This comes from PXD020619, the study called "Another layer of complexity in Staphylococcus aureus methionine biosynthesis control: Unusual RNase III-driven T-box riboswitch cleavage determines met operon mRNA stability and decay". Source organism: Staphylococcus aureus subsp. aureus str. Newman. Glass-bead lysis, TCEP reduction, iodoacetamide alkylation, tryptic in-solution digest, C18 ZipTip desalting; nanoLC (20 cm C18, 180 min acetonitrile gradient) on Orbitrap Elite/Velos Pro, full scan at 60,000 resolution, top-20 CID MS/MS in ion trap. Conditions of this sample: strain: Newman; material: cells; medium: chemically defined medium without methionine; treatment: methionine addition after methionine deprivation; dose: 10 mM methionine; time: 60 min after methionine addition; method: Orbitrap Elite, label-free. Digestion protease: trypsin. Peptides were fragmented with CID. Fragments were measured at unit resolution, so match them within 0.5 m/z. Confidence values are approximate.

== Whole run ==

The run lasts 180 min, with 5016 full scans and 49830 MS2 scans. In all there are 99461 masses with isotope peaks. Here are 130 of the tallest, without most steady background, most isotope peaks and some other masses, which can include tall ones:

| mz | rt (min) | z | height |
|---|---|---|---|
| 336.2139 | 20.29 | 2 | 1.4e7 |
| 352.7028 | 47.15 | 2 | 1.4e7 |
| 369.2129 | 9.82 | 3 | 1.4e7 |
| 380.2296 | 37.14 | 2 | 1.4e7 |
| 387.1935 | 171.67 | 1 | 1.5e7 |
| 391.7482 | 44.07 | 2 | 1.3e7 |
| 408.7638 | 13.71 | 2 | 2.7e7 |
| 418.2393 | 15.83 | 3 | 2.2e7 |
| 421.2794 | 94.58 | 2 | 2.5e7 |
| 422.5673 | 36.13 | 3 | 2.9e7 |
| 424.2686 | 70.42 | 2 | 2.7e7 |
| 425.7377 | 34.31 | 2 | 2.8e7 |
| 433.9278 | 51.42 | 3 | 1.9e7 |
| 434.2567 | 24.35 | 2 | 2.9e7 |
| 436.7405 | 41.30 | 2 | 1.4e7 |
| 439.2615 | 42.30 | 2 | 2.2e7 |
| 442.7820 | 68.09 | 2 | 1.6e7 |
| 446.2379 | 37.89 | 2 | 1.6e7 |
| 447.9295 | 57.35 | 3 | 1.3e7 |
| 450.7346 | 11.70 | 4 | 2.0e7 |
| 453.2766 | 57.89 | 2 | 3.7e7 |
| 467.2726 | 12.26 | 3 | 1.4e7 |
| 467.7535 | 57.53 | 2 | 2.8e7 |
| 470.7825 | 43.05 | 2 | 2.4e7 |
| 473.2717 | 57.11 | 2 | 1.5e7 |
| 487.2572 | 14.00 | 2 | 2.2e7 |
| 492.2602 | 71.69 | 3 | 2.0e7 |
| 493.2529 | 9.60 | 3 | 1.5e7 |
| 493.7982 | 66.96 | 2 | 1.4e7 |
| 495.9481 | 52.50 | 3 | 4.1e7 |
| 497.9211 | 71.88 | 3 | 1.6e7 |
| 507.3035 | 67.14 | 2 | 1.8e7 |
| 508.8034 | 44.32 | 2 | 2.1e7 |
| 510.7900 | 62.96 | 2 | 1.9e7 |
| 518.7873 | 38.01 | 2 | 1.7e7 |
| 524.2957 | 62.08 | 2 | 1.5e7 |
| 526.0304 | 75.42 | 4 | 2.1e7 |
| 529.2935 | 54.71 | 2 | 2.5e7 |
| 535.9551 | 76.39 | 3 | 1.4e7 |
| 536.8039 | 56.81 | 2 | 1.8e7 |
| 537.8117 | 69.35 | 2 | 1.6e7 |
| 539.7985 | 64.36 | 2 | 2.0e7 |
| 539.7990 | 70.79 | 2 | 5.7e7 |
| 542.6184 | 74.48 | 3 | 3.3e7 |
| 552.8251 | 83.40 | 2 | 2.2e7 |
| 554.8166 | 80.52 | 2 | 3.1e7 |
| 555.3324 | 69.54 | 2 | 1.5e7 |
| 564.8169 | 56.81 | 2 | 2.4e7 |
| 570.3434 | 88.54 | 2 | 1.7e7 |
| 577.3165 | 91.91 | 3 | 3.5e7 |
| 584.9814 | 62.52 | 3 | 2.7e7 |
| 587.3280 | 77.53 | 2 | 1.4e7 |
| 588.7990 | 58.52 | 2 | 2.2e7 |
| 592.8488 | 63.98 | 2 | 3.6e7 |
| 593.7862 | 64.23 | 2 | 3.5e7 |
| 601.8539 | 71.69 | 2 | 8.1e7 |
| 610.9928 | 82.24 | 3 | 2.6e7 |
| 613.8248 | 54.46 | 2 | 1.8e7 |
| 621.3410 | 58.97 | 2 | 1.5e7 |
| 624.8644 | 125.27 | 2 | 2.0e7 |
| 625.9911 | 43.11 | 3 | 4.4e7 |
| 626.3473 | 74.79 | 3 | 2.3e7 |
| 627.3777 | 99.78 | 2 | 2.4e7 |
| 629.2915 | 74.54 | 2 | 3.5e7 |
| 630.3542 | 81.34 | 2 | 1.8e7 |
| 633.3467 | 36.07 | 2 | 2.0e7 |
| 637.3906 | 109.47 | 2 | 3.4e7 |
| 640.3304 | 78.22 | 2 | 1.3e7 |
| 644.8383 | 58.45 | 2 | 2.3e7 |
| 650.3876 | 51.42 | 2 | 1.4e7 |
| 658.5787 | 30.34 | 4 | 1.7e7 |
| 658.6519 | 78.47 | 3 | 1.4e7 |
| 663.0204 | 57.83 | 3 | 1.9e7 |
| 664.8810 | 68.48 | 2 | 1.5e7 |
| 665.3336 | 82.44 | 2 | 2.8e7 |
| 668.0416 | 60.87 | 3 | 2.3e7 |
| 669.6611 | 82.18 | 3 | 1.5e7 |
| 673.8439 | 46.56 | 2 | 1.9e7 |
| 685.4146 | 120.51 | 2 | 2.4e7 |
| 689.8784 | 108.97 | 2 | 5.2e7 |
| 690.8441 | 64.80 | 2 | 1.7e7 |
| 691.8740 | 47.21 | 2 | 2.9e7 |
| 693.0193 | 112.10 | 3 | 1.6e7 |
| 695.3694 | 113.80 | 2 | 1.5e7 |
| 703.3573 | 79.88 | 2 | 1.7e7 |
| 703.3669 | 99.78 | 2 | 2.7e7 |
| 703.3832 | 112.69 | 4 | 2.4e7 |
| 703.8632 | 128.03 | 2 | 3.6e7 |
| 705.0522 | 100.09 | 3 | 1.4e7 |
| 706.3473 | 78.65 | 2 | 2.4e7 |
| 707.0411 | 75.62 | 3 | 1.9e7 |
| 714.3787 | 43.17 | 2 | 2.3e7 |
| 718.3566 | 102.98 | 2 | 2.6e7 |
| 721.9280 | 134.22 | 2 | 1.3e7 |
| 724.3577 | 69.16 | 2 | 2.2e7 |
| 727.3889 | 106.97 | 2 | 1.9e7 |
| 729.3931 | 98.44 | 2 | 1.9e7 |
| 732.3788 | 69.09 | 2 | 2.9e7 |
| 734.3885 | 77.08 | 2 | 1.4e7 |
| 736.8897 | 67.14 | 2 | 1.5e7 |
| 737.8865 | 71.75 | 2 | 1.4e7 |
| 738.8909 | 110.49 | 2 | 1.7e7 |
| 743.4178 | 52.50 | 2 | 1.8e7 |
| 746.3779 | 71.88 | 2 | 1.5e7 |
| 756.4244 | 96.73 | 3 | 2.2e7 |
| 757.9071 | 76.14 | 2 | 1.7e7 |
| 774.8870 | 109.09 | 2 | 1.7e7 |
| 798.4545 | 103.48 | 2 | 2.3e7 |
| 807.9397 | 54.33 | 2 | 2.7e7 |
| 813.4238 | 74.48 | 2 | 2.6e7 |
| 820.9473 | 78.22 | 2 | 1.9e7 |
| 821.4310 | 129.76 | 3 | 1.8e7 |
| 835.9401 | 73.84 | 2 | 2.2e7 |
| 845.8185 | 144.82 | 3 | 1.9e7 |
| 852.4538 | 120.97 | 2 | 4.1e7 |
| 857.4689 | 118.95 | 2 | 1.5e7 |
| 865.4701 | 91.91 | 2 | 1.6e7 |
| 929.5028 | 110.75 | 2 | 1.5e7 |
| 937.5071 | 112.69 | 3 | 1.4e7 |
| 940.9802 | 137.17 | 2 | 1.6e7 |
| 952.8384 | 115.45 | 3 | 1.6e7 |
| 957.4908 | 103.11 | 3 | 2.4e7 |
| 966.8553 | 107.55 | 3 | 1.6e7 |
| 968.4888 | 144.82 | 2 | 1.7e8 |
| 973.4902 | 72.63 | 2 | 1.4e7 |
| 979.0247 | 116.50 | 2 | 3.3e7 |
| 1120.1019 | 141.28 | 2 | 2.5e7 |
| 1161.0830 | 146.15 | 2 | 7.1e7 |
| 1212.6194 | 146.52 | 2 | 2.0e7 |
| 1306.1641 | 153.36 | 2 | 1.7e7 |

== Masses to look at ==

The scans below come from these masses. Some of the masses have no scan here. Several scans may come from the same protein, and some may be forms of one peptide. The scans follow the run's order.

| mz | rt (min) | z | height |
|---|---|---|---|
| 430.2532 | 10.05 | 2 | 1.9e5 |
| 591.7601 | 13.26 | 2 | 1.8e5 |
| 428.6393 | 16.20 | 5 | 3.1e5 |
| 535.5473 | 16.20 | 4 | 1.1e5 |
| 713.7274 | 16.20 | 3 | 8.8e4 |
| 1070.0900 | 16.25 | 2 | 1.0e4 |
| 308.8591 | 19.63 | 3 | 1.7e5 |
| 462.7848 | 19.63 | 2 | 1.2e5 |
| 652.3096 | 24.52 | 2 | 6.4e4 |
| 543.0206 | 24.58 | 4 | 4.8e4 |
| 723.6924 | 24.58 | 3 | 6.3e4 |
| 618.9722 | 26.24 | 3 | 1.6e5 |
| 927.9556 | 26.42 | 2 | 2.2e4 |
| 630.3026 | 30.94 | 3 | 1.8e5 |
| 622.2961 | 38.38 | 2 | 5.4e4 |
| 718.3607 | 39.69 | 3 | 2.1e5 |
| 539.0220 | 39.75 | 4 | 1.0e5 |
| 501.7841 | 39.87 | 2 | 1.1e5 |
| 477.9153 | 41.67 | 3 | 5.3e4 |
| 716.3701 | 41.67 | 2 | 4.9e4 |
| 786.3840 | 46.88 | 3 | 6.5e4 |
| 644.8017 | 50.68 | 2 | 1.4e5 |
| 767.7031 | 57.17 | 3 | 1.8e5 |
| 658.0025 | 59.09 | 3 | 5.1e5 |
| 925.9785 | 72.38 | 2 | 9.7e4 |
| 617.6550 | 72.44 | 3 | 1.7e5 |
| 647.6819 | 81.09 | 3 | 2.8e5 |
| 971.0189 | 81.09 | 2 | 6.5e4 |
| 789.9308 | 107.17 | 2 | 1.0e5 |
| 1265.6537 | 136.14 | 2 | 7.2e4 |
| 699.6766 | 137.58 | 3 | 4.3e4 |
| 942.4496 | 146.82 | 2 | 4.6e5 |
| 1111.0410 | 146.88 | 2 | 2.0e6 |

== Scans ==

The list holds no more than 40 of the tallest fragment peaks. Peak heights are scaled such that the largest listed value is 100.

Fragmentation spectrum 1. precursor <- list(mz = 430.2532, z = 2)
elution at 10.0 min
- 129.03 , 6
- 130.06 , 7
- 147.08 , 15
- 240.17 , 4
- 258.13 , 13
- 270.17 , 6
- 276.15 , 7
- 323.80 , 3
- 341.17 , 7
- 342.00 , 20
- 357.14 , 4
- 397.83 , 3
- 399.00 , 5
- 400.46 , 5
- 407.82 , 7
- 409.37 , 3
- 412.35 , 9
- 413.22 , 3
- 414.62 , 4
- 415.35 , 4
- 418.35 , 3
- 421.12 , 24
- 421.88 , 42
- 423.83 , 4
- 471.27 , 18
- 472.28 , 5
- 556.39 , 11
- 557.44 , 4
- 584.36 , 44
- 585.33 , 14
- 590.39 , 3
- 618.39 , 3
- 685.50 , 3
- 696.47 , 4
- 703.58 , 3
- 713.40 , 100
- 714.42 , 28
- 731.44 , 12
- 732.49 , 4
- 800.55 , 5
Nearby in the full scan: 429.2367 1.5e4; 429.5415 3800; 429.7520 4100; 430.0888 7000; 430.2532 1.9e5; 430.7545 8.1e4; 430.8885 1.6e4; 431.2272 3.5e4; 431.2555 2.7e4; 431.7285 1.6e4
Assigned peaks: 713.40: b6 | 584.36: b5 | 714.42: b6 13C | 421.12: precursor-18^2 | 471.27: b4 | 147.08: y1 | 585.33: b5 13C | 258.13: y2-18 | 556.39: a5 | 130.06: y1-17 | 276.15: y2 | 270.17: b2 | 472.28: b4 13C | 357.14: b3 | 696.47: b6-17 | 590.39: y5
Putative peptide: RISNLEK
Confidence: confident, 99%
Other possibilities: n/a

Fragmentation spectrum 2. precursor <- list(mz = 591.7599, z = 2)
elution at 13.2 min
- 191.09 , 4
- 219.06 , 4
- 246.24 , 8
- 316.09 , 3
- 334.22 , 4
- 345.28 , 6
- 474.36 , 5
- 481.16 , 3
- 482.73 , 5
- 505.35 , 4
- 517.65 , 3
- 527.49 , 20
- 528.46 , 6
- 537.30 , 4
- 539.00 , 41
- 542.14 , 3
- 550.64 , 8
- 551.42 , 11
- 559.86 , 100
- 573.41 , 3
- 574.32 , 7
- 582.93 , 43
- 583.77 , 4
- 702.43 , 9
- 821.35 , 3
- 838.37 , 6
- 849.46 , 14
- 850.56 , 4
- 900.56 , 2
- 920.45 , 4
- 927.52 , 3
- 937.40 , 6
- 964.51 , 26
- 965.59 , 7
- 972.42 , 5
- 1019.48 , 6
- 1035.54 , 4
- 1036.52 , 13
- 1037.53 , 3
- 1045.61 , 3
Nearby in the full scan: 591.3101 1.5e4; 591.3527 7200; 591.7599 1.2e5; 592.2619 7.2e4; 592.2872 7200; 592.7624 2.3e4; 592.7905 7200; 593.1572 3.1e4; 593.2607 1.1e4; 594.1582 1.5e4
Assigned peaks: 582.93: precursor-18^2 | 964.51: y8 | 849.46: y7 | 1036.52: b9 | 702.43: y6 | 246.24: y2 | 965.59: y8 13C | 937.40: b8 | 1019.48: b9-17 | 345.28: y3 | 838.37: b7 | 474.36: y4 | 482.73: y8^2 | 1035.54: y9 | 850.56: y7 13C | 191.09: a2 | 219.06: b2 | 920.45: b8-17 | 334.22: b3 | 481.16: b4 | 1037.53: b9 13C | 821.35: b7-17 | 316.09: b3-18
Putative peptide: M[+15.9949]ADM[+15.9949]NNEVVK
Confidence: confident, 99%
Other possibilities: n/a

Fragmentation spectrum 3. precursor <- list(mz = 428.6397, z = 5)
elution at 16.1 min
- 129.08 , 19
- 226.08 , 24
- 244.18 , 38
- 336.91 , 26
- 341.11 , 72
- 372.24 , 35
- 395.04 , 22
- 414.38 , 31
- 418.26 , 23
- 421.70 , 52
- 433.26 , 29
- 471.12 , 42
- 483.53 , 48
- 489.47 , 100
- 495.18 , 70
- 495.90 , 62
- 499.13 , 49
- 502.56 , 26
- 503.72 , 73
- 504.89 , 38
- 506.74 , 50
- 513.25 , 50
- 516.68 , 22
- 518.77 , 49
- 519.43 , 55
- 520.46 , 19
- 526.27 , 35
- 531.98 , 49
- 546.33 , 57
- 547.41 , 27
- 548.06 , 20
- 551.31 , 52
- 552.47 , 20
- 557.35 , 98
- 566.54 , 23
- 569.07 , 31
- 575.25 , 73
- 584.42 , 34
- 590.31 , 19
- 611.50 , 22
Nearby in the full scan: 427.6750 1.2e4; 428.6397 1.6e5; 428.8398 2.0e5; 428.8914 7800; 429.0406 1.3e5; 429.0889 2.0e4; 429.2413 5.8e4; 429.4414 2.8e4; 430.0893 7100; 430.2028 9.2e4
Assigned peaks: 546.33: b4 | 471.12: y4 | 244.18: y2 | 372.24: y3 | 433.26: b3 | 547.41: b4 13C | 336.91: y9^3 | 226.08: y2-18 | 566.54: b9^2 | 611.50: y11^2 | 516.68: b8^2 | 590.31: b15^3 | 129.08: a1 or y1-18
Putative peptide: RIYIKDENVHTNANVKPK
Confidence: confident, 99%
Other possibilities: n/a

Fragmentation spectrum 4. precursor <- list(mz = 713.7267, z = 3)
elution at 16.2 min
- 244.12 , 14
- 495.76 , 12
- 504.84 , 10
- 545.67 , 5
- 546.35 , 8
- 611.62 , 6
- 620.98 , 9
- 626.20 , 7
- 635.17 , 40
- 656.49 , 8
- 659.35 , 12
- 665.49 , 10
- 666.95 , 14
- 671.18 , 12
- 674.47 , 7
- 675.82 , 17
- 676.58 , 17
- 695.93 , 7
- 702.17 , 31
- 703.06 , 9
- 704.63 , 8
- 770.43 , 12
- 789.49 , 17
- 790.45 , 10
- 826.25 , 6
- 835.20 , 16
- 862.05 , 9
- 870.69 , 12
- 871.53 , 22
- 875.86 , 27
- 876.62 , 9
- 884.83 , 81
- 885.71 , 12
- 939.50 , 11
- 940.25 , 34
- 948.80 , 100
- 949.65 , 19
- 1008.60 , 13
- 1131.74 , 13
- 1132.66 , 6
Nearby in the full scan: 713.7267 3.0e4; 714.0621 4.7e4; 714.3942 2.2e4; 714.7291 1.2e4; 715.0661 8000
The same neutral mass as scan 3, at another charge and at about the same time. Shared peaks include scan 3's b4, y2 and y11^2.
Assigned peaks: 948.80: b16^2 | 884.83: b15^2 | 635.17: b10^2 | 871.53: y8 | 675.82: y12^2 | 789.49: b6 | 835.20: b14^2 | 244.12: y2 | 666.95: y12-18^2 | 1008.60: y9 | 1131.74: b9 | 770.43: y7 | 939.50: b16-18^2 | 504.84: y9^2 | 790.45: b6 13C | 546.35: b4 | 674.47: b5 | 1132.66: b9 13C | 611.62: y11^2
Putative peptide: RIYIKDENVHTNANVKPK
Confidence: confident, 99%
Other possibilities: n/a

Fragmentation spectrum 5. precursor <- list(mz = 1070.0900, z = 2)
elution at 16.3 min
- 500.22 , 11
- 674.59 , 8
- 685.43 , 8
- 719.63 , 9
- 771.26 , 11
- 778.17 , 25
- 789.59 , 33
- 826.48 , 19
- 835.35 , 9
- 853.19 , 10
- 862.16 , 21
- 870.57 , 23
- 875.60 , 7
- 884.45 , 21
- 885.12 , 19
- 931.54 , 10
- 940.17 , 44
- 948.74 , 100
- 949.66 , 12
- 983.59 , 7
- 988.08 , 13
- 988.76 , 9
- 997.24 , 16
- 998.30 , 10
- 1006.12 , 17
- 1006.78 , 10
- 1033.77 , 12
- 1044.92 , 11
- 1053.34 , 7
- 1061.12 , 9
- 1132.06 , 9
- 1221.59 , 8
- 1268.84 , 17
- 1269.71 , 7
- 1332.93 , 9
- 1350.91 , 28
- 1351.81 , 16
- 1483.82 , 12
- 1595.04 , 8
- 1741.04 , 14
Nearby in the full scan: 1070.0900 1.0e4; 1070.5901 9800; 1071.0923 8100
Same neutral mass as scan 4, in a different charge state and at about the same time. Shared peaks include that scan's b5, b6 and b16^2.
Assigned peaks: 948.74: b16^2 | 789.59: b6 | 1350.91: y12 | 778.17: b13^2 | 1268.84: b10 | 997.24: b17^2 | 1483.82: b12 | 1332.93: y12-18 | 1061.12: precursor-18^2 | 1221.59: y11 | 674.59: b5 | 685.43: b11^2 | 875.60: b15-18^2 | 1269.71: b10 13C
Putative peptide: RIYIKDENVHTNANVKPK
Confidence: confident, 99%
Other possibilities: n/a

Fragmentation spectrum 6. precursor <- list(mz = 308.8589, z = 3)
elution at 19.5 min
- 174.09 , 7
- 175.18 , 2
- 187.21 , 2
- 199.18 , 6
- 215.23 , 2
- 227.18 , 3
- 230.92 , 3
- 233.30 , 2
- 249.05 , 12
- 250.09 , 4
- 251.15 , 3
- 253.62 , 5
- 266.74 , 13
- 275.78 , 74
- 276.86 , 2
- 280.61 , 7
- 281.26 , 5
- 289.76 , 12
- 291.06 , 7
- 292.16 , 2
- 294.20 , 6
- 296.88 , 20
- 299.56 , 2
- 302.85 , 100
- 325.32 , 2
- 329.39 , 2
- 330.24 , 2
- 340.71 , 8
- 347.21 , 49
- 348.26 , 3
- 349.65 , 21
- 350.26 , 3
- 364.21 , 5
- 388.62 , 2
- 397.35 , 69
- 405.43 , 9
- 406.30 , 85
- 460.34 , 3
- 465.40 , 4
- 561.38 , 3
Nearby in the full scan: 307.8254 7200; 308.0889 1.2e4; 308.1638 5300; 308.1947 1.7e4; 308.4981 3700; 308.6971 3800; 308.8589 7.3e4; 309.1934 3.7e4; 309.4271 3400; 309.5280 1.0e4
Assigned peaks: 302.85: precursor-18^3 | 406.30: y7^2 | 397.35: y7-18^2 | 347.21: y3 | 349.65: y6^2 | 289.76: b5^2 | 340.71: y6-18^2 | 199.18: a2 | 364.21: b3 | 465.40: b4 | 561.38: y5 | 227.18: b2 | 460.34: y4 | 233.30: b4^2
Putative peptide: LLHTIATR
Confidence: confident, 99%
Other possibilities: n/a

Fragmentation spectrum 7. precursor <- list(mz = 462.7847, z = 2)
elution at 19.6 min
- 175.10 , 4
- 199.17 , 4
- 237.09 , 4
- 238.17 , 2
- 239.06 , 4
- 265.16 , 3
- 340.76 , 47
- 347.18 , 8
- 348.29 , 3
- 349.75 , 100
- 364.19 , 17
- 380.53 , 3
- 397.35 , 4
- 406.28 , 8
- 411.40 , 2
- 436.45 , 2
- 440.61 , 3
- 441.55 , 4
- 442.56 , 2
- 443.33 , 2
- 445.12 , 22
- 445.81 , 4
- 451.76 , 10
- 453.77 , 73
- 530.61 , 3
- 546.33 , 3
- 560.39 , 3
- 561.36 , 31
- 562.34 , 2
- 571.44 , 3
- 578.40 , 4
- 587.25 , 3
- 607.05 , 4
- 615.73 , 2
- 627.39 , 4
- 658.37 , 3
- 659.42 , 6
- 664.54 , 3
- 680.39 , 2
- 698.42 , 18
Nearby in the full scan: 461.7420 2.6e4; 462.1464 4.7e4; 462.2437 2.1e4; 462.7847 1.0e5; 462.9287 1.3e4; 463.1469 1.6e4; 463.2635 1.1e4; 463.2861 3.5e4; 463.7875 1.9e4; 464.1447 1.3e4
Same neutral mass as scan 6, in a different charge state and at about the same time. The peaks in common include scan 6's b3, y3, y5, y6^2 and y7^2.
Assigned peaks: 349.75: y6^2 | 453.77: precursor-18^2 | 340.76: y6-18^2 | 561.36: y5 | 698.42: y6 | 364.19: b3 | 406.28: y7^2 | 347.18: y3 | 199.17: a2 | 578.40: b5 | 175.10: y1 | 560.39: b5-18 | 562.34: y5 13C | 443.33: y4-17 | 680.39: y6-18
Putative peptide: LLHTIATR
Confidence: confident, 99%
Other possibilities: n/a

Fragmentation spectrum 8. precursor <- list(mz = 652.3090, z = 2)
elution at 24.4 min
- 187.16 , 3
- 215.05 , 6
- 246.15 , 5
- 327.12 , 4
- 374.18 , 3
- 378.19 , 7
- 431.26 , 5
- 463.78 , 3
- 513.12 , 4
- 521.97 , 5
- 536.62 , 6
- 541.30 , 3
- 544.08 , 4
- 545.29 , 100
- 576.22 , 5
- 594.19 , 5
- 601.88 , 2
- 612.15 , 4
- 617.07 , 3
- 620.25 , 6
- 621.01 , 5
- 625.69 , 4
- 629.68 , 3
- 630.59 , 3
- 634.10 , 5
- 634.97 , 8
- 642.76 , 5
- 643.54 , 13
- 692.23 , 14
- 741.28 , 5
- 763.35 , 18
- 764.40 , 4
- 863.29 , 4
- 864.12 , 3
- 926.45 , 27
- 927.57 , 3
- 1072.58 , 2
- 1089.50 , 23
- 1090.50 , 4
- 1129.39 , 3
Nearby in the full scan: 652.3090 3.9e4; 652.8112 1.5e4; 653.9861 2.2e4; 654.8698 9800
Assigned peaks: 545.29: y5 | 926.45: y8 | 1089.50: y9 | 763.35: y7 | 692.23: y6 | 643.54: precursor-18^2 | 378.19: b3 | 215.05: b2 | 431.26: y4 | 594.19: b5-18 | 246.15: y2 | 741.28: b6-18 | 1090.50: y9 13C | 612.15: b5 | 764.40: y7 13C | 541.30: b4 | 463.78: y8^2 | 187.16: a2 | 1129.39: b10 | 927.57: y8 13C | 374.18: y3 | 601.88: y10^2
Putative peptide: TIYYAM[+15.9949]NGQAR
Confidence: confident, 99%
Other possibilities: n/a

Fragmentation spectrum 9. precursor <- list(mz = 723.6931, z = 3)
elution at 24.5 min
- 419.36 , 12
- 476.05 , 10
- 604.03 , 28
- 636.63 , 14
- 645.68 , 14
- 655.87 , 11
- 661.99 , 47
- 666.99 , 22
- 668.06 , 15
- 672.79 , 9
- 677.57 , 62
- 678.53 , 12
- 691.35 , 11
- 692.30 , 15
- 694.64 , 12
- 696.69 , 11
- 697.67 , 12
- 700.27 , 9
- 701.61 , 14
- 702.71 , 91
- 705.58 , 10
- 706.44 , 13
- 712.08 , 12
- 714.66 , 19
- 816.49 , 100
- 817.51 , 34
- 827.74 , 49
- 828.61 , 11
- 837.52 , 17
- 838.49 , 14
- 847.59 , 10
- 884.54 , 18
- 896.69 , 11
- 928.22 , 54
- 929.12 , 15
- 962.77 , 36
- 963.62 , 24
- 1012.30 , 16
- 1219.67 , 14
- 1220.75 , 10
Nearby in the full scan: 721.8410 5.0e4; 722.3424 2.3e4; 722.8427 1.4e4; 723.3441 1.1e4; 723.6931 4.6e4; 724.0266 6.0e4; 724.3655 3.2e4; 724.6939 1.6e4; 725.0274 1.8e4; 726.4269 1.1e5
Assigned peaks: 816.49: y8 | 677.57: b13^2 | 928.22: y18^2 | 827.74: y16^2 | 661.99: y19^3 | 962.77: b19^2 | 817.51: y8 13C | 604.03: b12^2 | 666.99: y13^2 | 884.54: y17^2 | 837.52: b8 | 1012.30: b20^2 | 1219.67: y12 | 419.36: b8^2 | 1220.75: y12 13C | 476.05: b9^2 or y4 | 847.59: b17^2 | 700.27: b7 or y20^3
Putative peptide: ADKSNPSHIGAQM[+15.9949]PGSVTEVK
Confidence: confident, 99%
Other possibilities: n/a

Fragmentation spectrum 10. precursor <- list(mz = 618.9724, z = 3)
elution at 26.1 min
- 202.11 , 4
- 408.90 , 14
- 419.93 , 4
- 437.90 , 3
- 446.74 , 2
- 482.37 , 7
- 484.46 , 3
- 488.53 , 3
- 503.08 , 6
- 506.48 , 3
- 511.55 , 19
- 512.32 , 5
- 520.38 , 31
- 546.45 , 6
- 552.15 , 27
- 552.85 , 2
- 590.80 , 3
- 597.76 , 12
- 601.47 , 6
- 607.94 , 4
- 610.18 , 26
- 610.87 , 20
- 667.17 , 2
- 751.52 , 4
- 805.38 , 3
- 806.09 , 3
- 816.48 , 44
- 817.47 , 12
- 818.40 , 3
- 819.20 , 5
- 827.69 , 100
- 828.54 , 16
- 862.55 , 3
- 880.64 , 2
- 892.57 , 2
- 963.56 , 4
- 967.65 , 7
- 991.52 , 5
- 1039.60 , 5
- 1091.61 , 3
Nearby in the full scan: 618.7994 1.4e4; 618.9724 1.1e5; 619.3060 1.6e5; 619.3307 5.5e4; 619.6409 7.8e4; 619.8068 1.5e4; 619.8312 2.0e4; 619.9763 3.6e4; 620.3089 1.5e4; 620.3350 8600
Against scan 9, this peptide measures about 314.16 Da lighter. Shared peaks include that scan's y8, y13^2 and y16^2. Moved by the same mass, divided by the ion's charge: that scan's b12^2 to 446.74 (b9^2 here), b13^2 to 520.38 (b10^2 here), b19^2 to 805.38 (b16^2 here).
Assigned peaks: 827.69: y16^2 | 816.48: y8 | 520.38: b10^2 | 552.15: y16^3 | 610.18: y12^2 | 511.55: b10-18^2 | 408.90: y8^2 | 817.47: y8 13C | 597.76: b12^2 | 482.37: y9^2 | 1039.60: b10 | 202.11: b2 | 963.56: y9 | 437.90: b9-18^2 | 805.38: b16^2 | 1091.61: y10 | 892.57: b9 | 446.74: b9^2 | 667.17: y13^2
Putative peptide: SNPSHIGAQM[+15.9949]PGSVTEVK
Confidence: probable, 90%
Other possibilities: n/a

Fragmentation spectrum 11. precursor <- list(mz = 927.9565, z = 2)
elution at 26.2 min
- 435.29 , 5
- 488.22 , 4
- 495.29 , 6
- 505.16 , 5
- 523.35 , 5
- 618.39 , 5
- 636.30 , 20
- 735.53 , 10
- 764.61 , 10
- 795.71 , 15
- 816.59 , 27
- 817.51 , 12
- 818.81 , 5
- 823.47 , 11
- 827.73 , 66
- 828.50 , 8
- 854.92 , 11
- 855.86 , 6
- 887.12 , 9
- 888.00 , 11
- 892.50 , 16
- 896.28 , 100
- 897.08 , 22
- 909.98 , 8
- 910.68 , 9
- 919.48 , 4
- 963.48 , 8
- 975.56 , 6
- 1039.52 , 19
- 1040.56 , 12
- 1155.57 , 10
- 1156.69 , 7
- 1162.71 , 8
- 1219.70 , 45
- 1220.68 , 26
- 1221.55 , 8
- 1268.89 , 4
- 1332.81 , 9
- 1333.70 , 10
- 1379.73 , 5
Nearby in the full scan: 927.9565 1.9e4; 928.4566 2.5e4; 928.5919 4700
The same neutral mass as scan 10, in a different charge state and at about the same time. Shared peaks include that scan's b9, b10, y8, y9 and y16^2.
Assigned peaks: 827.73: y16^2 | 1219.70: y12 | 816.59: y8 | 1220.68: y12 13C | 636.30: b6 | 1039.52: b10 | 892.50: b9 | 1040.56: b10 13C | 817.51: y8 13C | 854.92: b17^2 | 735.53: y14^2 | 764.61: b8 | 1332.81: y13 | 963.48: y9 | 1162.71: y11 | 495.29: a5 | 618.39: b6-18 | 523.35: b5 | 1379.73: b14 | 505.16: b5-18
Putative peptide: SNPSHIGAQM[+15.9949]PGSVTEVK
Confidence: confident, 99%
Other possibilities: n/a

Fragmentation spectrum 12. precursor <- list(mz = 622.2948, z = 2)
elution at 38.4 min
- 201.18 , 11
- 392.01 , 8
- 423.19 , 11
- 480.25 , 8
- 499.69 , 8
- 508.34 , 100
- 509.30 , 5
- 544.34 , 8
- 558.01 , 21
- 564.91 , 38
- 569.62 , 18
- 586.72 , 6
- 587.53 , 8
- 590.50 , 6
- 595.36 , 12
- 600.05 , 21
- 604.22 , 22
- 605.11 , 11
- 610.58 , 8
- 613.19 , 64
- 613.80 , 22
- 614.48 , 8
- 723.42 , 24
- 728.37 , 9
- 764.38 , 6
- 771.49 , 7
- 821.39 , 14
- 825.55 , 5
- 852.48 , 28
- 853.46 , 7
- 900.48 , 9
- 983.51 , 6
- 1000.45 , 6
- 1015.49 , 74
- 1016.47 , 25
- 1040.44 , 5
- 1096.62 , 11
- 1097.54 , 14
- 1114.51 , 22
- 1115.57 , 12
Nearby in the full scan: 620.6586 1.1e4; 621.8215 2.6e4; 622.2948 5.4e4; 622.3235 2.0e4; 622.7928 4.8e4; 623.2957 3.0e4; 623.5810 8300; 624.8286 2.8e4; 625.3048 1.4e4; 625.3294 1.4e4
Assigned peaks: 508.34: y7^2 | 1015.49: y7 | 613.19: precursor-18^2 | 564.91: y8^2 | 852.48: y6 | 1016.47: y7 13C | 723.42: y5 | 1097.54: b8 | 821.39: b6 | 595.36: y4 | 423.19: y3 | 201.18: a2 | 853.46: y6 13C
Putative peptide: DIYEKD[+57.0215]FEK
Confidence: possible, 40%
Other possibilities: DIYEKDFE[+57.0215]K (unlikely, 20%); DIYEK[+57.0215]DFEK (unlikely, 5%)
The doubt is over which residue is modified.

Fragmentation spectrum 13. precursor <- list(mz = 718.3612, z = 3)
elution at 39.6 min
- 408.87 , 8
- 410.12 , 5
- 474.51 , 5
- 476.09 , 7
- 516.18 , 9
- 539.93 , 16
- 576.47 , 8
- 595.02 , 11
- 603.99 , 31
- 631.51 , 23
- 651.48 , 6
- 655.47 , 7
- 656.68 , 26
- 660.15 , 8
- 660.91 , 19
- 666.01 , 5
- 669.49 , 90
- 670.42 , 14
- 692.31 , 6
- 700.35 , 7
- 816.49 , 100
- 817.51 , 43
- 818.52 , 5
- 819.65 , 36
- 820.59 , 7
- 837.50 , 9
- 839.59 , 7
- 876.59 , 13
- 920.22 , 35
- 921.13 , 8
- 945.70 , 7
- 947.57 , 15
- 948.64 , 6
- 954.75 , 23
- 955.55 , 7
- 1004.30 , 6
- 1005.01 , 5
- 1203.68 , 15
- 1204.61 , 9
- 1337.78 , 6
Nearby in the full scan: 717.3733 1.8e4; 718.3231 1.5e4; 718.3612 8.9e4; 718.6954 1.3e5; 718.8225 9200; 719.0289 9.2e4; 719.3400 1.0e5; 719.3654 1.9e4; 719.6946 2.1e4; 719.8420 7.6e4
Relative to scan 9, this peptide measures about 16.00 Da lighter. Shared peaks include that scan's b8, b12^2 and y8. Moved by the same mass, divided by the ion's charge: that scan's b13^2 to 669.49, b17^2 to 839.59, b19^2 to 954.75, b20^2 to 1004.30, y12 to 1203.68.
Assigned peaks: 816.49: y8 | 669.49: b13^2 | 817.51: y8 13C | 819.65: y16^2 | 920.22: y18^2 | 603.99: b12^2 | 656.68: y19^3 | 954.75: b19^2 | 539.93: b11^2 | 1203.68: y12 | 947.57: y9 | 876.59: y17^2 | 595.02: b12-18^2 | 837.50: b8 | 516.18: b5 | 1204.61: y12 13C | 408.87: y8^2 | 839.59: b17^2 | 700.35: b7 | 945.70: b19-18^2 | 948.64: y9 13C | 1337.78: b13 | 1004.30: b20^2 | 474.51: y9^2
Putative peptide: ADKSNPSHIGAQMPGSVTEVK
Confidence: confident, 99%
Other possibilities: n/a

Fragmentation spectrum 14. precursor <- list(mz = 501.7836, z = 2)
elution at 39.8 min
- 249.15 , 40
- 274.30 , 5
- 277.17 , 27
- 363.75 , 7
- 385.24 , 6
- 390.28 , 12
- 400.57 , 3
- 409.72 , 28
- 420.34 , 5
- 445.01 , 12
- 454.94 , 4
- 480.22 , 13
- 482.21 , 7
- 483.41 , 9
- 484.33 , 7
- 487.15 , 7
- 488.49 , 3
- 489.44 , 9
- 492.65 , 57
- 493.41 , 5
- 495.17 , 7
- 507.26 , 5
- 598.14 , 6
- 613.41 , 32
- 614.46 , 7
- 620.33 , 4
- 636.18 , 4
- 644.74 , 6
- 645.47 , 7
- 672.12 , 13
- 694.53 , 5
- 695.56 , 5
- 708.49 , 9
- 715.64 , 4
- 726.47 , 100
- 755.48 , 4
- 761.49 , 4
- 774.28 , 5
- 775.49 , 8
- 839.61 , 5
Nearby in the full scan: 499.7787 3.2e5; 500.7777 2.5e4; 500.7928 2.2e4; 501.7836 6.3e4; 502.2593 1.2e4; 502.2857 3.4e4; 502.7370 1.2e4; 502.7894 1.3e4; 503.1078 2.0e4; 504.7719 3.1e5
Assigned peaks: 726.47: y6 | 492.65: precursor-18^2 | 249.15: a2 | 613.41: y5 | 277.17: b2 | 390.28: b3 | 708.49: y6-18 | 482.21: y4-18 | 363.75: y6^2 | 614.46: y5 13C | 385.24: y3 | 839.61: y7 | 755.48: b6
Putative peptide: YLLIDHTK
Confidence: confident, 99%
Other possibilities: n/a

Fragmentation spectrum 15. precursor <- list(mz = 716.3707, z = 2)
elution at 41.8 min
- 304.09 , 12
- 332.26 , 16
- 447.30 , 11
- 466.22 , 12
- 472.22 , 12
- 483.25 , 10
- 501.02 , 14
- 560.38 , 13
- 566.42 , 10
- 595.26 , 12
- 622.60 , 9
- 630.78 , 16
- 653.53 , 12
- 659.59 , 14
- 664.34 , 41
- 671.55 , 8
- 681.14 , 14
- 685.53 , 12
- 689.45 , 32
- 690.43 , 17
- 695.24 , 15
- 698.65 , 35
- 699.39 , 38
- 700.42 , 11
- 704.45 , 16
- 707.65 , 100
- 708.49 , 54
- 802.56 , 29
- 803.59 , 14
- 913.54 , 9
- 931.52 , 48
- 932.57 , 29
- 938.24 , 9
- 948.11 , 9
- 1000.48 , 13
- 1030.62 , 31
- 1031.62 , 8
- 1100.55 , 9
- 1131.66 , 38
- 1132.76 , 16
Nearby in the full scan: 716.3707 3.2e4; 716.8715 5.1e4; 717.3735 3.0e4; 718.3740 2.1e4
Assigned peaks: 707.65: precursor-18^2 | 931.52: y8 | 1131.66: y10 | 689.45: y6 | 1030.62: y9 | 932.57: y8 13C | 802.56: y7 | 690.43: y6 13C | 332.26: y3 | 630.78: y11^2 | 1132.76: y10 13C | 803.59: y7 13C | 659.59: y12^2 | 560.38: y5 | 466.22: y8^2 | 447.30: y4 | 483.25: b5-18 | 566.42: y10^2 | 913.54: y8-18 | 1100.55: b10 | 1031.62: y9 13C
Putative peptide: NGETVEIEIDKGK
Confidence: confident, 99%
Other possibilities: n/a

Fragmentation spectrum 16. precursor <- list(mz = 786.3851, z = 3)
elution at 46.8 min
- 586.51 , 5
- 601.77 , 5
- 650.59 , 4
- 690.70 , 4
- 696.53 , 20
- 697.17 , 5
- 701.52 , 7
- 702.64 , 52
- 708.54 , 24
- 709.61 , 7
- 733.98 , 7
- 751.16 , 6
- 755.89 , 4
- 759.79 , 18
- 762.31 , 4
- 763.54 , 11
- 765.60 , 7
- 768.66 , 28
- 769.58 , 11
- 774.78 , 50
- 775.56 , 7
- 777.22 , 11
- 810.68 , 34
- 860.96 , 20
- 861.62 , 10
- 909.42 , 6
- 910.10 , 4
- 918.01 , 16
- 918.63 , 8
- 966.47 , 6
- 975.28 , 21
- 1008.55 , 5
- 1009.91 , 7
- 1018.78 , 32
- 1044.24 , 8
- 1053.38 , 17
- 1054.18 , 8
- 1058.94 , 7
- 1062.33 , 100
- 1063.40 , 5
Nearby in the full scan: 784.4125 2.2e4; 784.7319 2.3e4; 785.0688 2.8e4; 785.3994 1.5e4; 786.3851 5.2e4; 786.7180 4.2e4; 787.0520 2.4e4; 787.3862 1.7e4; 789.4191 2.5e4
Assigned peaks: 1062.33: y19^2 | 810.68: y14^2 | 1018.78: y18^2 | 708.54: y19^3 | 975.28: y17^2 | 860.96: y15^2 | 759.79: y13^2 | 918.01: y16^2 | 701.52: y5 | 601.77: y10^2 | 586.51: y4
Putative peptide: SFSSNNTTTNTSSNNVDILK[+57.0215]R
Confidence: possible, 60%
Other possibilities: SFSSNNTTTNTSSNNVD[+57.0215]ILKR (unlikely, 10%)
The doubt is over which residue is modified.

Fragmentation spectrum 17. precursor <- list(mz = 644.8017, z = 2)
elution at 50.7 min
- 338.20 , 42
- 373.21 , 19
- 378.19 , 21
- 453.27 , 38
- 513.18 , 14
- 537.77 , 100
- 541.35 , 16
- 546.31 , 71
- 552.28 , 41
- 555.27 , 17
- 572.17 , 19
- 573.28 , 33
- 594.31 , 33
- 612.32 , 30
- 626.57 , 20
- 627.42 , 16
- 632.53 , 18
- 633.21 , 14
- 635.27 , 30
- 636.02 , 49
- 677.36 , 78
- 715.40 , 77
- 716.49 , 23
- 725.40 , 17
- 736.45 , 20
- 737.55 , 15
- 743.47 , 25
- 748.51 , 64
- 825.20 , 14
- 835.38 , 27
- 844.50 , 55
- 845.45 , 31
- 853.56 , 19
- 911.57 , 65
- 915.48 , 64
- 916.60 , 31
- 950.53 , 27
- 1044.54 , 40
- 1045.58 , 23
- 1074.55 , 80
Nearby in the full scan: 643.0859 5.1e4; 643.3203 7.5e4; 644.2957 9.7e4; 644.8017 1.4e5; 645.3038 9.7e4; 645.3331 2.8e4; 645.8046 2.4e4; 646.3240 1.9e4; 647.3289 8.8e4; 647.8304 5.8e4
Compared with scan 8, the neutral mass is about 15.01 Da lighter. Shared peaks include that scan's b3, b4 and b5. Moved by the same mass: scan 8's y6 to 677.36, y7 to 748.51, y8 to 911.57, y9 to 1074.55.
Assigned peaks: 537.77: y9^2 | 1074.55: y9 | 677.36: y6 | 546.31: y5 | 911.57: y8 | 748.51: y7 | 915.48: b8 | 636.02: precursor-18^2 | 916.60: b8 13C | 612.32: b5 | 743.47: b6 | 378.19: b3 | 725.40: b6-18 | 541.35: b4
Putative peptide: TIYYAMN[+0.9840]GQAR
Confidence: likely, 80%
Other possibilities: TIYYAMNGQ[+0.9840]AR (unlikely, 10%)
The doubt is over which residue is modified.

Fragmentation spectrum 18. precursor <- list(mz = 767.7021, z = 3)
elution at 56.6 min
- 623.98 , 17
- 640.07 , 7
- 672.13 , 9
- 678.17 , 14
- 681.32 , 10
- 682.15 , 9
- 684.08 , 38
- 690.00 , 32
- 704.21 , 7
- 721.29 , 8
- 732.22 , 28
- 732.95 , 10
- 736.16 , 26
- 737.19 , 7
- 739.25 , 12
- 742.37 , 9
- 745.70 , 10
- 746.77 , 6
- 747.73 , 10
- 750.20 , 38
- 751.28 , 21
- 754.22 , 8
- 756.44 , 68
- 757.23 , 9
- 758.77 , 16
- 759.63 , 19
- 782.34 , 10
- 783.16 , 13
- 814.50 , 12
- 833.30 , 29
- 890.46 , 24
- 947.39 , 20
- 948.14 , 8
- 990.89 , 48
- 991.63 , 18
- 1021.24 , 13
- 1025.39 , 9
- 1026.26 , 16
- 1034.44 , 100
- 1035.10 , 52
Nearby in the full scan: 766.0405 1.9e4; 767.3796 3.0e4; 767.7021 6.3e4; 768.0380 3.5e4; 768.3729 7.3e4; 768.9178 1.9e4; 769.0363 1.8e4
Assigned peaks: 1034.44: y19^2 | 990.89: y18^2 or b19-18^2 | 690.00: y19^3 | 833.30: y15^2 | 732.22: y13^2 | 623.98: y11^2 | 782.34: y14^2 | 681.32: y12^2 | 721.29: b7-17
Putative peptide: SFSSNNTTTN[+0.9840]TSSNNVDILKR
Confidence: possible, 45%
Other possibilities: SFSSNNTTTNTSSNN[+0.9840]VDILKR (unlikely, 20%); SFSSNNTTTNTSSN[+0.9840]NVDILKR (unlikely, 15%)
The doubt is over which residue is modified.

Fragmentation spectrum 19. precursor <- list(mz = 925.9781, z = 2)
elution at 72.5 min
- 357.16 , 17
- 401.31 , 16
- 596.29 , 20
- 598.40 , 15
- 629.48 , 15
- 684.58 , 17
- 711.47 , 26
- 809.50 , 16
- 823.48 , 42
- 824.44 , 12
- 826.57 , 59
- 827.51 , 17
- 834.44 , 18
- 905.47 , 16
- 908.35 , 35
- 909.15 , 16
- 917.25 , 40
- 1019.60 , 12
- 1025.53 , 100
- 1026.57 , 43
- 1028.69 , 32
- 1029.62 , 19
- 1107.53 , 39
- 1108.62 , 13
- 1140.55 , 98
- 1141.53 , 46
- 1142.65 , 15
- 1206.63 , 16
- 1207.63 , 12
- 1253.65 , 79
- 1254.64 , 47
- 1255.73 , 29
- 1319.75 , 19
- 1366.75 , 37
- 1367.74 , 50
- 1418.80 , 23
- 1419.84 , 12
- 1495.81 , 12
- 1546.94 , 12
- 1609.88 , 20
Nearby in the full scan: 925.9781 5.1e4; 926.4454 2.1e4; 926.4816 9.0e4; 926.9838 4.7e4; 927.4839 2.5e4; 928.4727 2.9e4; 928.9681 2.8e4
Assigned peaks: 1025.53: y9 | 1140.55: y10 | 1253.65: y11 | 826.57: b7 | 1254.64: y11 13C | 1141.53: y10 13C | 1026.57: y9 13C | 823.48: y7 | 917.25: precursor-18^2 | 1366.75: y12 | 1028.69: b9 | 1255.73: b11 | 711.47: b6 | 1418.80: b12 | 596.29: y5 | 1609.88: y14 | 1029.62: b9 13C | 827.51: b7 13C | 809.50: b7-17 | 1142.65: b10 | 598.40: b5 | 824.44: y7 13C | 1546.94: b13 | 1495.81: y13 | 1419.84: b12 13C
Putative peptide: KINELLDSDNLYQSAK
Confidence: confident, 99%
Other possibilities: n/a

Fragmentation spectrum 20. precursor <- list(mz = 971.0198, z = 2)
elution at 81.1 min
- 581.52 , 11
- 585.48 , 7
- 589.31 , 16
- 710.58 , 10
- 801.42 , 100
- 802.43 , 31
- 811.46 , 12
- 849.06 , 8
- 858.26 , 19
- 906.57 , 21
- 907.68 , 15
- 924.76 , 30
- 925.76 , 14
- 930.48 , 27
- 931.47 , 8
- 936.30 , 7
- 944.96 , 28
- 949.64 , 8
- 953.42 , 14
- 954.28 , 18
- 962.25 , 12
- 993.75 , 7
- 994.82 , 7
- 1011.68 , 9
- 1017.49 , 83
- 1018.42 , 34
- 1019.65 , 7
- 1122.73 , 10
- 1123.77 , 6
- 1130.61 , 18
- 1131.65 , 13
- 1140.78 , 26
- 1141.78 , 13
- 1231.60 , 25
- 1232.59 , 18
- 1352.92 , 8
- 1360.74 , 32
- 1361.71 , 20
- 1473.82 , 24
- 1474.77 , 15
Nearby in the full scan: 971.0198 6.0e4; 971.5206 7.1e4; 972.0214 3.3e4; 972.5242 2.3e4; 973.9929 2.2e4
Assigned peaks: 801.42: y7 | 1017.49: y9 | 1018.42: y9 13C | 1360.74: y12 | 802.43: y7 13C | 924.76: b8 | 930.48: y8 | 1140.78: b10 | 1231.60: y11 | 1473.82: y13 | 1361.71: y12 13C | 858.26: y15^2 | 1232.59: y11 13C | 1130.61: y10 | 589.31: y5 | 1474.77: y13 13C | 925.76: b8 13C | 1141.78: b10 13C | 1131.65: y10 13C | 962.25: precursor-18^2 | 581.52: b5 | 1122.73: b10-18 | 710.58: b6 | 1011.68: b9 | 1352.92: b12 | 849.06: y15-18^2 | 931.47: y8 13C | 993.75: b9-18
Putative peptide: LIIKLETISEPDENGNR
Confidence: confident, 99%
Other possibilities: n/a

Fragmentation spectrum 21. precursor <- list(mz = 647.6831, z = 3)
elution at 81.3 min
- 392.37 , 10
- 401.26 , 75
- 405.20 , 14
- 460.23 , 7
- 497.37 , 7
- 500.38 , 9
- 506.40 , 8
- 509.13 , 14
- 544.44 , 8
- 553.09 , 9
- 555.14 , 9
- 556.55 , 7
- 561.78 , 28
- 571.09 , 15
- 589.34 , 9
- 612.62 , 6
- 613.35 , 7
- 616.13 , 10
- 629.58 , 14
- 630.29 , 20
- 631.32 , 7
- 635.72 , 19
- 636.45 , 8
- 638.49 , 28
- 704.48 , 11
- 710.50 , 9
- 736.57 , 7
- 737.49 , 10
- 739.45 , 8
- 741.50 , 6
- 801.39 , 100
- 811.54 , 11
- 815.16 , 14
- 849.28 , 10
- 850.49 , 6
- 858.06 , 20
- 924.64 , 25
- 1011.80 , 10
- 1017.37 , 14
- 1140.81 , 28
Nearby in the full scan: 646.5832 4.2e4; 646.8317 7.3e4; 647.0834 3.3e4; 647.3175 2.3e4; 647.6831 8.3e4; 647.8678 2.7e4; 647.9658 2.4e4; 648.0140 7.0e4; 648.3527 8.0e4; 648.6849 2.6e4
Same neutral mass as scan 20, in a different charge state and at about the same time. Shared peaks include that scan's b6, b8, b9, b10, y5, y7, y9 and y15^2.
Assigned peaks: 801.39: y7 | 401.26: y7^2 | 1140.81: b10 | 924.64: b8 | 858.06: y15^2 | 571.09: b10^2 | 509.13: y9^2 | 1017.37: y9 | 811.54: b7 | 704.48: y6 | 737.49: y13^2 | 1011.80: b9 | 616.13: y11^2 | 589.34: y5 | 500.38: y9-18^2 | 710.50: b6 | 506.40: b9^2 | 497.37: b9-18^2 | 460.23: y4 | 741.50: b13^2
Putative peptide: LIIKLETISEPDENGNR
Confidence: confident, 99%
Other possibilities: n/a

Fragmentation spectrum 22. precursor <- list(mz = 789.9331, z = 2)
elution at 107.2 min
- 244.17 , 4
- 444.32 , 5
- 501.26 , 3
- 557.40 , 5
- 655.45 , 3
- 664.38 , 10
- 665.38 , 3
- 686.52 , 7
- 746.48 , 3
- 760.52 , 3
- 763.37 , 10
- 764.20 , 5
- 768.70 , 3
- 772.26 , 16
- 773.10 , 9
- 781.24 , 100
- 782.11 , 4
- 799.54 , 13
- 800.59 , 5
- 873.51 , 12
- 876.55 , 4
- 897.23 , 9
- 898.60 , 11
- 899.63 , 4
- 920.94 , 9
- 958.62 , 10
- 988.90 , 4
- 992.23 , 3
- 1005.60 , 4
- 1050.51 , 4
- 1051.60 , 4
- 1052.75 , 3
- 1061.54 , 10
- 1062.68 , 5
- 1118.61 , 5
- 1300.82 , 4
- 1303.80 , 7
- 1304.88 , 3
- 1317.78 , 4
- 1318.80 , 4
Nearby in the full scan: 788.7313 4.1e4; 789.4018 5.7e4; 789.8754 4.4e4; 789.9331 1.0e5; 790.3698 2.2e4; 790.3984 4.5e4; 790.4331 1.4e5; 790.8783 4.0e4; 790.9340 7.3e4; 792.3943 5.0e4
Assigned peaks: 781.24: precursor-18^2 | 799.54: y7 | 898.60: y8 | 664.38: b5-17 | 763.37: b6-17 | 1061.54: y9 | 1303.80: y11 | 686.52: y6 | 557.40: y5 | 444.32: y4 | 1062.68: y9 13C | 764.20: b6-17 13C | 1118.61: b9-17 | 800.59: y7 13C | 899.63: y8 13C | 1318.80: b11-17 | 1317.78: b11-18 | 244.17: y2 | 1005.60: b8-17 | 876.55: b7-17 | 501.26: b4-17 | 1304.88: y11 13C | 665.38: b5-17 13C
Putative peptide: QFNQYVLEISLPK
Confidence: confident, 99%
Other possibilities: n/a

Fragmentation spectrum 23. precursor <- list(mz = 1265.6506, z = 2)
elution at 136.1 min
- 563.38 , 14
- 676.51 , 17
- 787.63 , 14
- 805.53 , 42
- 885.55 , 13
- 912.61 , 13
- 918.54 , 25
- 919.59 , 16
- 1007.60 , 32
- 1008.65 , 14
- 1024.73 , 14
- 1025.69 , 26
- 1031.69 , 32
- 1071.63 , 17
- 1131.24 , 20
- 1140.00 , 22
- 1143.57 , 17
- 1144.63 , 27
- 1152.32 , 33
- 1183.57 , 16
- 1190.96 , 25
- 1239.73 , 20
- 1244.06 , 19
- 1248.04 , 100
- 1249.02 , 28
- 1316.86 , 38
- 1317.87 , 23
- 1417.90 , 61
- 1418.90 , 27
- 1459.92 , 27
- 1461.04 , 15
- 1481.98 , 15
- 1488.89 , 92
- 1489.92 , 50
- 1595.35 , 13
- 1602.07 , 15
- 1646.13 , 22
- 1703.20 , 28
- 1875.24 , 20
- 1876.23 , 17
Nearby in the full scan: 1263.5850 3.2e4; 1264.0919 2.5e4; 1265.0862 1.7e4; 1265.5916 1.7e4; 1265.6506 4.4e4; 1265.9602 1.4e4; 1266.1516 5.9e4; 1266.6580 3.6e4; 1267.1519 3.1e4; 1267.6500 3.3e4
Assigned peaks: 1488.89: y14 | 1417.90: y13 | 1489.92: y14 13C | 805.53: y7 | 1316.86: y12 | 1152.32: y22^2 | 1031.69: y9 | 1703.20: y16 | 1144.63: y10 | 1418.90: y13 13C | 1025.69: b10-17 | 918.54: y8 | 1317.87: y12 13C | 1875.24: y18 | 1876.23: y18 13C | 676.51: y6 | 919.59: y8 13C | 1602.07: y15 | 563.38: y5 | 1024.73: b10-18 | 912.61: b9-17
Putative peptide: QVTVNNGDTIATGDLLIEIEKATD
Confidence: confident, 99%
Other possibilities: n/a

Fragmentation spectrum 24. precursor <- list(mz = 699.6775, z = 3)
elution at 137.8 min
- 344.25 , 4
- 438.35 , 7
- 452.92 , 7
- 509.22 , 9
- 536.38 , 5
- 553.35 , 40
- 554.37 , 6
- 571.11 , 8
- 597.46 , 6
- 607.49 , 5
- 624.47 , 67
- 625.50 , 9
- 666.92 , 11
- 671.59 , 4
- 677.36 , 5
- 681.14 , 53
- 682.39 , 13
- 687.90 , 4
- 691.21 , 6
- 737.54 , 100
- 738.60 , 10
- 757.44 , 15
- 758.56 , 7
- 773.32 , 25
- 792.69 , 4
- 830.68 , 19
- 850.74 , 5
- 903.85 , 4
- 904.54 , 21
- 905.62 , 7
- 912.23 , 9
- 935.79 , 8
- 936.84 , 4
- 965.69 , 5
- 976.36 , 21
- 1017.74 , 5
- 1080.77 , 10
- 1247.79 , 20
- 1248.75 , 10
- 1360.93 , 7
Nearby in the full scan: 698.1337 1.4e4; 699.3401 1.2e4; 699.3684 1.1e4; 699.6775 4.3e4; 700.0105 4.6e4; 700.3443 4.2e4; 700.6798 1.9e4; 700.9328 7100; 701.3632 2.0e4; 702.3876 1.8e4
Assigned peaks: 737.54: y6 | 624.47: y5 | 681.14: b11^2 | 553.35: y4 | 773.32: b13^2 | 904.54: b7 | 976.36: b16^2 | 1247.79: b10 | 830.68: b14^2 | 757.44: b6 | 1248.75: b10 13C | 1080.77: y9 | 738.60: y6 13C | 912.23: b15^2 | 509.22: b8^2 | 625.50: y5 13C | 905.62: b7 13C | 452.92: b7^2 | 438.35: y3 | 1360.93: b11 | 758.56: b6 13C | 597.46: y10^2 | 1017.74: b8 | 536.38: y4-17 | 850.74: y7 | 607.49: y5-17 | 965.69: y8
Putative peptide: [+57.0215]-REEVDAFLDDIIADYQK
Confidence: possible, 50%
Other possibilities: RE[+57.0215]EVDAFLDDIIADYQK (unlikely, 5%); REE[+57.0215]VDAFLDDIIADYQK (unlikely, 5%)
The doubt is over which residue is modified.

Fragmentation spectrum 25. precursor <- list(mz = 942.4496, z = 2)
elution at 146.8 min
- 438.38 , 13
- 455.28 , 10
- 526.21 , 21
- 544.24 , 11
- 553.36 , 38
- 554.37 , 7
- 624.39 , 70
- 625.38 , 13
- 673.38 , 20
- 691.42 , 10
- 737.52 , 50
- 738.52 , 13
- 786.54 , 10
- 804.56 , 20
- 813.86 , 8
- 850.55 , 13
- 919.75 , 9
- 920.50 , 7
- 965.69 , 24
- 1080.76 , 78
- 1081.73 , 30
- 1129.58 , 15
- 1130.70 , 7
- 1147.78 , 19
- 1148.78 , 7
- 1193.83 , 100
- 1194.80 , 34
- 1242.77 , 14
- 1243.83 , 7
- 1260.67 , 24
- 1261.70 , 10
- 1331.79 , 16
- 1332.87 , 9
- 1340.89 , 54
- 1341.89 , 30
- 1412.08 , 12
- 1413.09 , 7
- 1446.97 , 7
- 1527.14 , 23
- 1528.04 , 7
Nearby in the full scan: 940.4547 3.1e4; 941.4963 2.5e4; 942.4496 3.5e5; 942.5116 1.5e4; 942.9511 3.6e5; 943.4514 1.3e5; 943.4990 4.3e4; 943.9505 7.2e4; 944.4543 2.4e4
Assigned peaks: 1193.83: y10 | 1080.76: y9 | 624.39: y5 | 1340.89: y11 | 737.52: y6 | 553.36: y4 | 1194.80: y10 13C | 1081.73: y9 13C | 1341.89: y11 13C | 965.69: y8 | 1260.67: b11 | 1527.14: y13 | 526.21: b5-18 | 804.56: b7 | 673.38: b6-18 | 1147.78: b10 | 1331.79: b12 | 1129.58: b10-18 | 1242.77: b11-18 | 850.55: y7 | 738.52: y6 13C | 438.38: y3 | 625.38: y5 13C | 1412.08: y12 | 544.24: b5 | 1261.70: b11 13C | 691.42: b6 | 455.28: b4-18 | 786.54: b7-18 | 919.75: b8 | 1332.87: b12 13C | 813.86: y14^2 | 1528.04: y13 13C | 1243.83: b11-18 13C | 1413.09: y12 13C | 1148.78: b10 13C | 554.37: y4 13C | 1446.97: b13 | 1130.70: b10-18 13C
Putative peptide: EEVDAFLDDIIADYQK
Confidence: confident, 99%
Other possibilities: n/a

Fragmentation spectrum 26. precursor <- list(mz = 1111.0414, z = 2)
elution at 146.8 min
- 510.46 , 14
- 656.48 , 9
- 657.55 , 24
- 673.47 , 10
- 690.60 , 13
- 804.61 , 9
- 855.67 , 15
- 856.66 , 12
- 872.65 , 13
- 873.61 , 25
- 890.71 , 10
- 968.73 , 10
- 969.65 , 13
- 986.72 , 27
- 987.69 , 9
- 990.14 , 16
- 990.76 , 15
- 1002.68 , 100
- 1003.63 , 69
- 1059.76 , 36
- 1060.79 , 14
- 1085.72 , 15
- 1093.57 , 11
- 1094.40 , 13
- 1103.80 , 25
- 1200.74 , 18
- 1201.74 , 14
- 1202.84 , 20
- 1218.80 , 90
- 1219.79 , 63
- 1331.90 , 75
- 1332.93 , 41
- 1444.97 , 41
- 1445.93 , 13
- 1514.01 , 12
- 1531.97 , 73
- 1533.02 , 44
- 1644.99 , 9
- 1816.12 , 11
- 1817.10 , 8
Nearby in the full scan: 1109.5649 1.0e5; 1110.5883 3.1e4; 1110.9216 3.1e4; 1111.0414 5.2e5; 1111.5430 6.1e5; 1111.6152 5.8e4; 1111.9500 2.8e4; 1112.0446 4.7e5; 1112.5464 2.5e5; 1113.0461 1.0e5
Assigned peaks: 1002.68: y8 | 1218.80: y10 | 1331.90: y11 | 1531.97: y13 | 1533.02: y13 13C | 1332.93: y11 13C | 1444.97: y12 | 986.72: b9-17 | 873.61: b8-17 | 1103.80: y9 | 657.55: y5 | 1202.84: b11-17 | 1200.74: y10-18 | 990.14: y17^2 | 1085.72: y9-18 | 510.46: y4 | 1201.74: y10-18 13C | 872.65: b8-18 | 1445.93: y12 13C | 690.60: b6 | 1514.01: y13-18 | 1816.12: y16 | 673.47: b6-17 | 890.71: b8 | 804.61: y6 | 1644.99: y14 | 987.69: b9-17 13C | 1817.10: y16 13C
Putative peptide: NQYGNLSLLDTPTFFFGMR
Confidence: confident, 99%
Other possibilities: n/a

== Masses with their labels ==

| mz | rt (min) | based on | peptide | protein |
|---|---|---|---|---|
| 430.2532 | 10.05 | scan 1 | RISNLEK | gpsB |
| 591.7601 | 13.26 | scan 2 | M[+15.9949]ADM[+15.9949]NNEVVK | gpsB |
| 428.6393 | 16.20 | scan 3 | RIYIKDENVHTNANVKPK | pycA |
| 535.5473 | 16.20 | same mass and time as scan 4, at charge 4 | RIYIKDENVHTNANVKPK | pycA |
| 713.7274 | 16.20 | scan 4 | RIYIKDENVHTNANVKPK | pycA |
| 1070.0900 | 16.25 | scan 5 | RIYIKDENVHTNANVKPK | pycA |
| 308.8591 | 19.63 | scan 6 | LLHTIATR | Uncharacterized protein (A0A0H3KA32) |
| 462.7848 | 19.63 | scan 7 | LLHTIATR | Uncharacterized protein (A0A0H3KA32) |
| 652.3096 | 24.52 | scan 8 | TIYYAM[+15.9949]NGQAR | pycA |
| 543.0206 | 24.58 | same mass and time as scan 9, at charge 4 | ADKSNPSHIGAQM[+15.9949]PGSVTEVK | pycA |
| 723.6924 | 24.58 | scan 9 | ADKSNPSHIGAQM[+15.9949]PGSVTEVK | pycA |
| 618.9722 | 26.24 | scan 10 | SNPSHIGAQM[+15.9949]PGSVTEVK | pycA |
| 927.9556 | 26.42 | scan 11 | SNPSHIGAQM[+15.9949]PGSVTEVK | pycA |
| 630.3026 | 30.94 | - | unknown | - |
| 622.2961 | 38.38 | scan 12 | DIYEKD[+57.0215]FEK (only a guess) | gpsB, if the peptide is right |
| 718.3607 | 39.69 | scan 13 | ADKSNPSHIGAQMPGSVTEVK | pycA |
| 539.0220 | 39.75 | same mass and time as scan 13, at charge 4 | ADKSNPSHIGAQMPGSVTEVK | pycA |
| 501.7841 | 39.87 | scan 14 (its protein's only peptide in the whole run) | YLLIDHTK | lacR (rests on one peptide) |
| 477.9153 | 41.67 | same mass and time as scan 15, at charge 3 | NGETVEIEIDKGK | pycA |
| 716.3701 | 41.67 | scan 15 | NGETVEIEIDKGK | pycA |
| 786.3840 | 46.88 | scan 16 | SFSSNNTTTNTSSNNVDILK[+57.0215]R (uncertain) | gpsB, if the peptide is right |
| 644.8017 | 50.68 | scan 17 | TIYYAMN[+0.9840]GQAR (site uncertain) | pycA |
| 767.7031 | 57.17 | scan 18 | SFSSNNTTTN[+0.9840]TSSNNVDILKR (only a guess) | gpsB, if the peptide is right |
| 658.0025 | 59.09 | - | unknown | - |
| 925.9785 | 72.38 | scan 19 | KINELLDSDNLYQSAK | Uncharacterized protein (A0A0H3KA32) |
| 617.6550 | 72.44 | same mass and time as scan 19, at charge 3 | KINELLDSDNLYQSAK | Uncharacterized protein (A0A0H3KA32) |
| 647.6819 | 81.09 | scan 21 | LIIKLETISEPDENGNR | pycA |
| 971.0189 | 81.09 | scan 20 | LIIKLETISEPDENGNR | pycA |
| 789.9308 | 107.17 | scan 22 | QFNQYVLEISLPK | Uncharacterized protein (A0A0H3KA32) |
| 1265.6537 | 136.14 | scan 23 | QVTVNNGDTIATGDLLIEIEKATD | pycA |
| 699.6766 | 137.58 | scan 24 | [+57.0215]-REEVDAFLDDIIADYQK (uncertain) | gpsB, if the peptide is right |
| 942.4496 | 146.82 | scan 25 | EEVDAFLDDIIADYQK | gpsB |
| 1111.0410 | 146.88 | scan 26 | NQYGNLSLLDTPTFFFGMR | pycA |

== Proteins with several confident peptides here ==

- Scans 1, 2 and 25: 3 peptides of Cell cycle protein GpsB (gpsB, A6QGZ6). These scans cover residues 29-54 and 103-109 of its 114 residues. Scans 12, 16, 18 and 24 may belong here too.
- Scans 3, 4, 5, 8, 9, 10, 11, 13, 15, 17, 20, 21, 23 and 26: 8 peptides of Pyruvate carboxylase (pycA, A0A0H3JRU9). These scans cover residues 993-1024, 1026-1092 and 1127-1150 of its 1150 residues.
- Scans 6, 7, 19 and 22: 3 peptides of Uncharacterized protein (NWMN_2223, A0A0H3KA32). These scans cover residues 45-57, 82-97 and 149-156 of its 176 residues.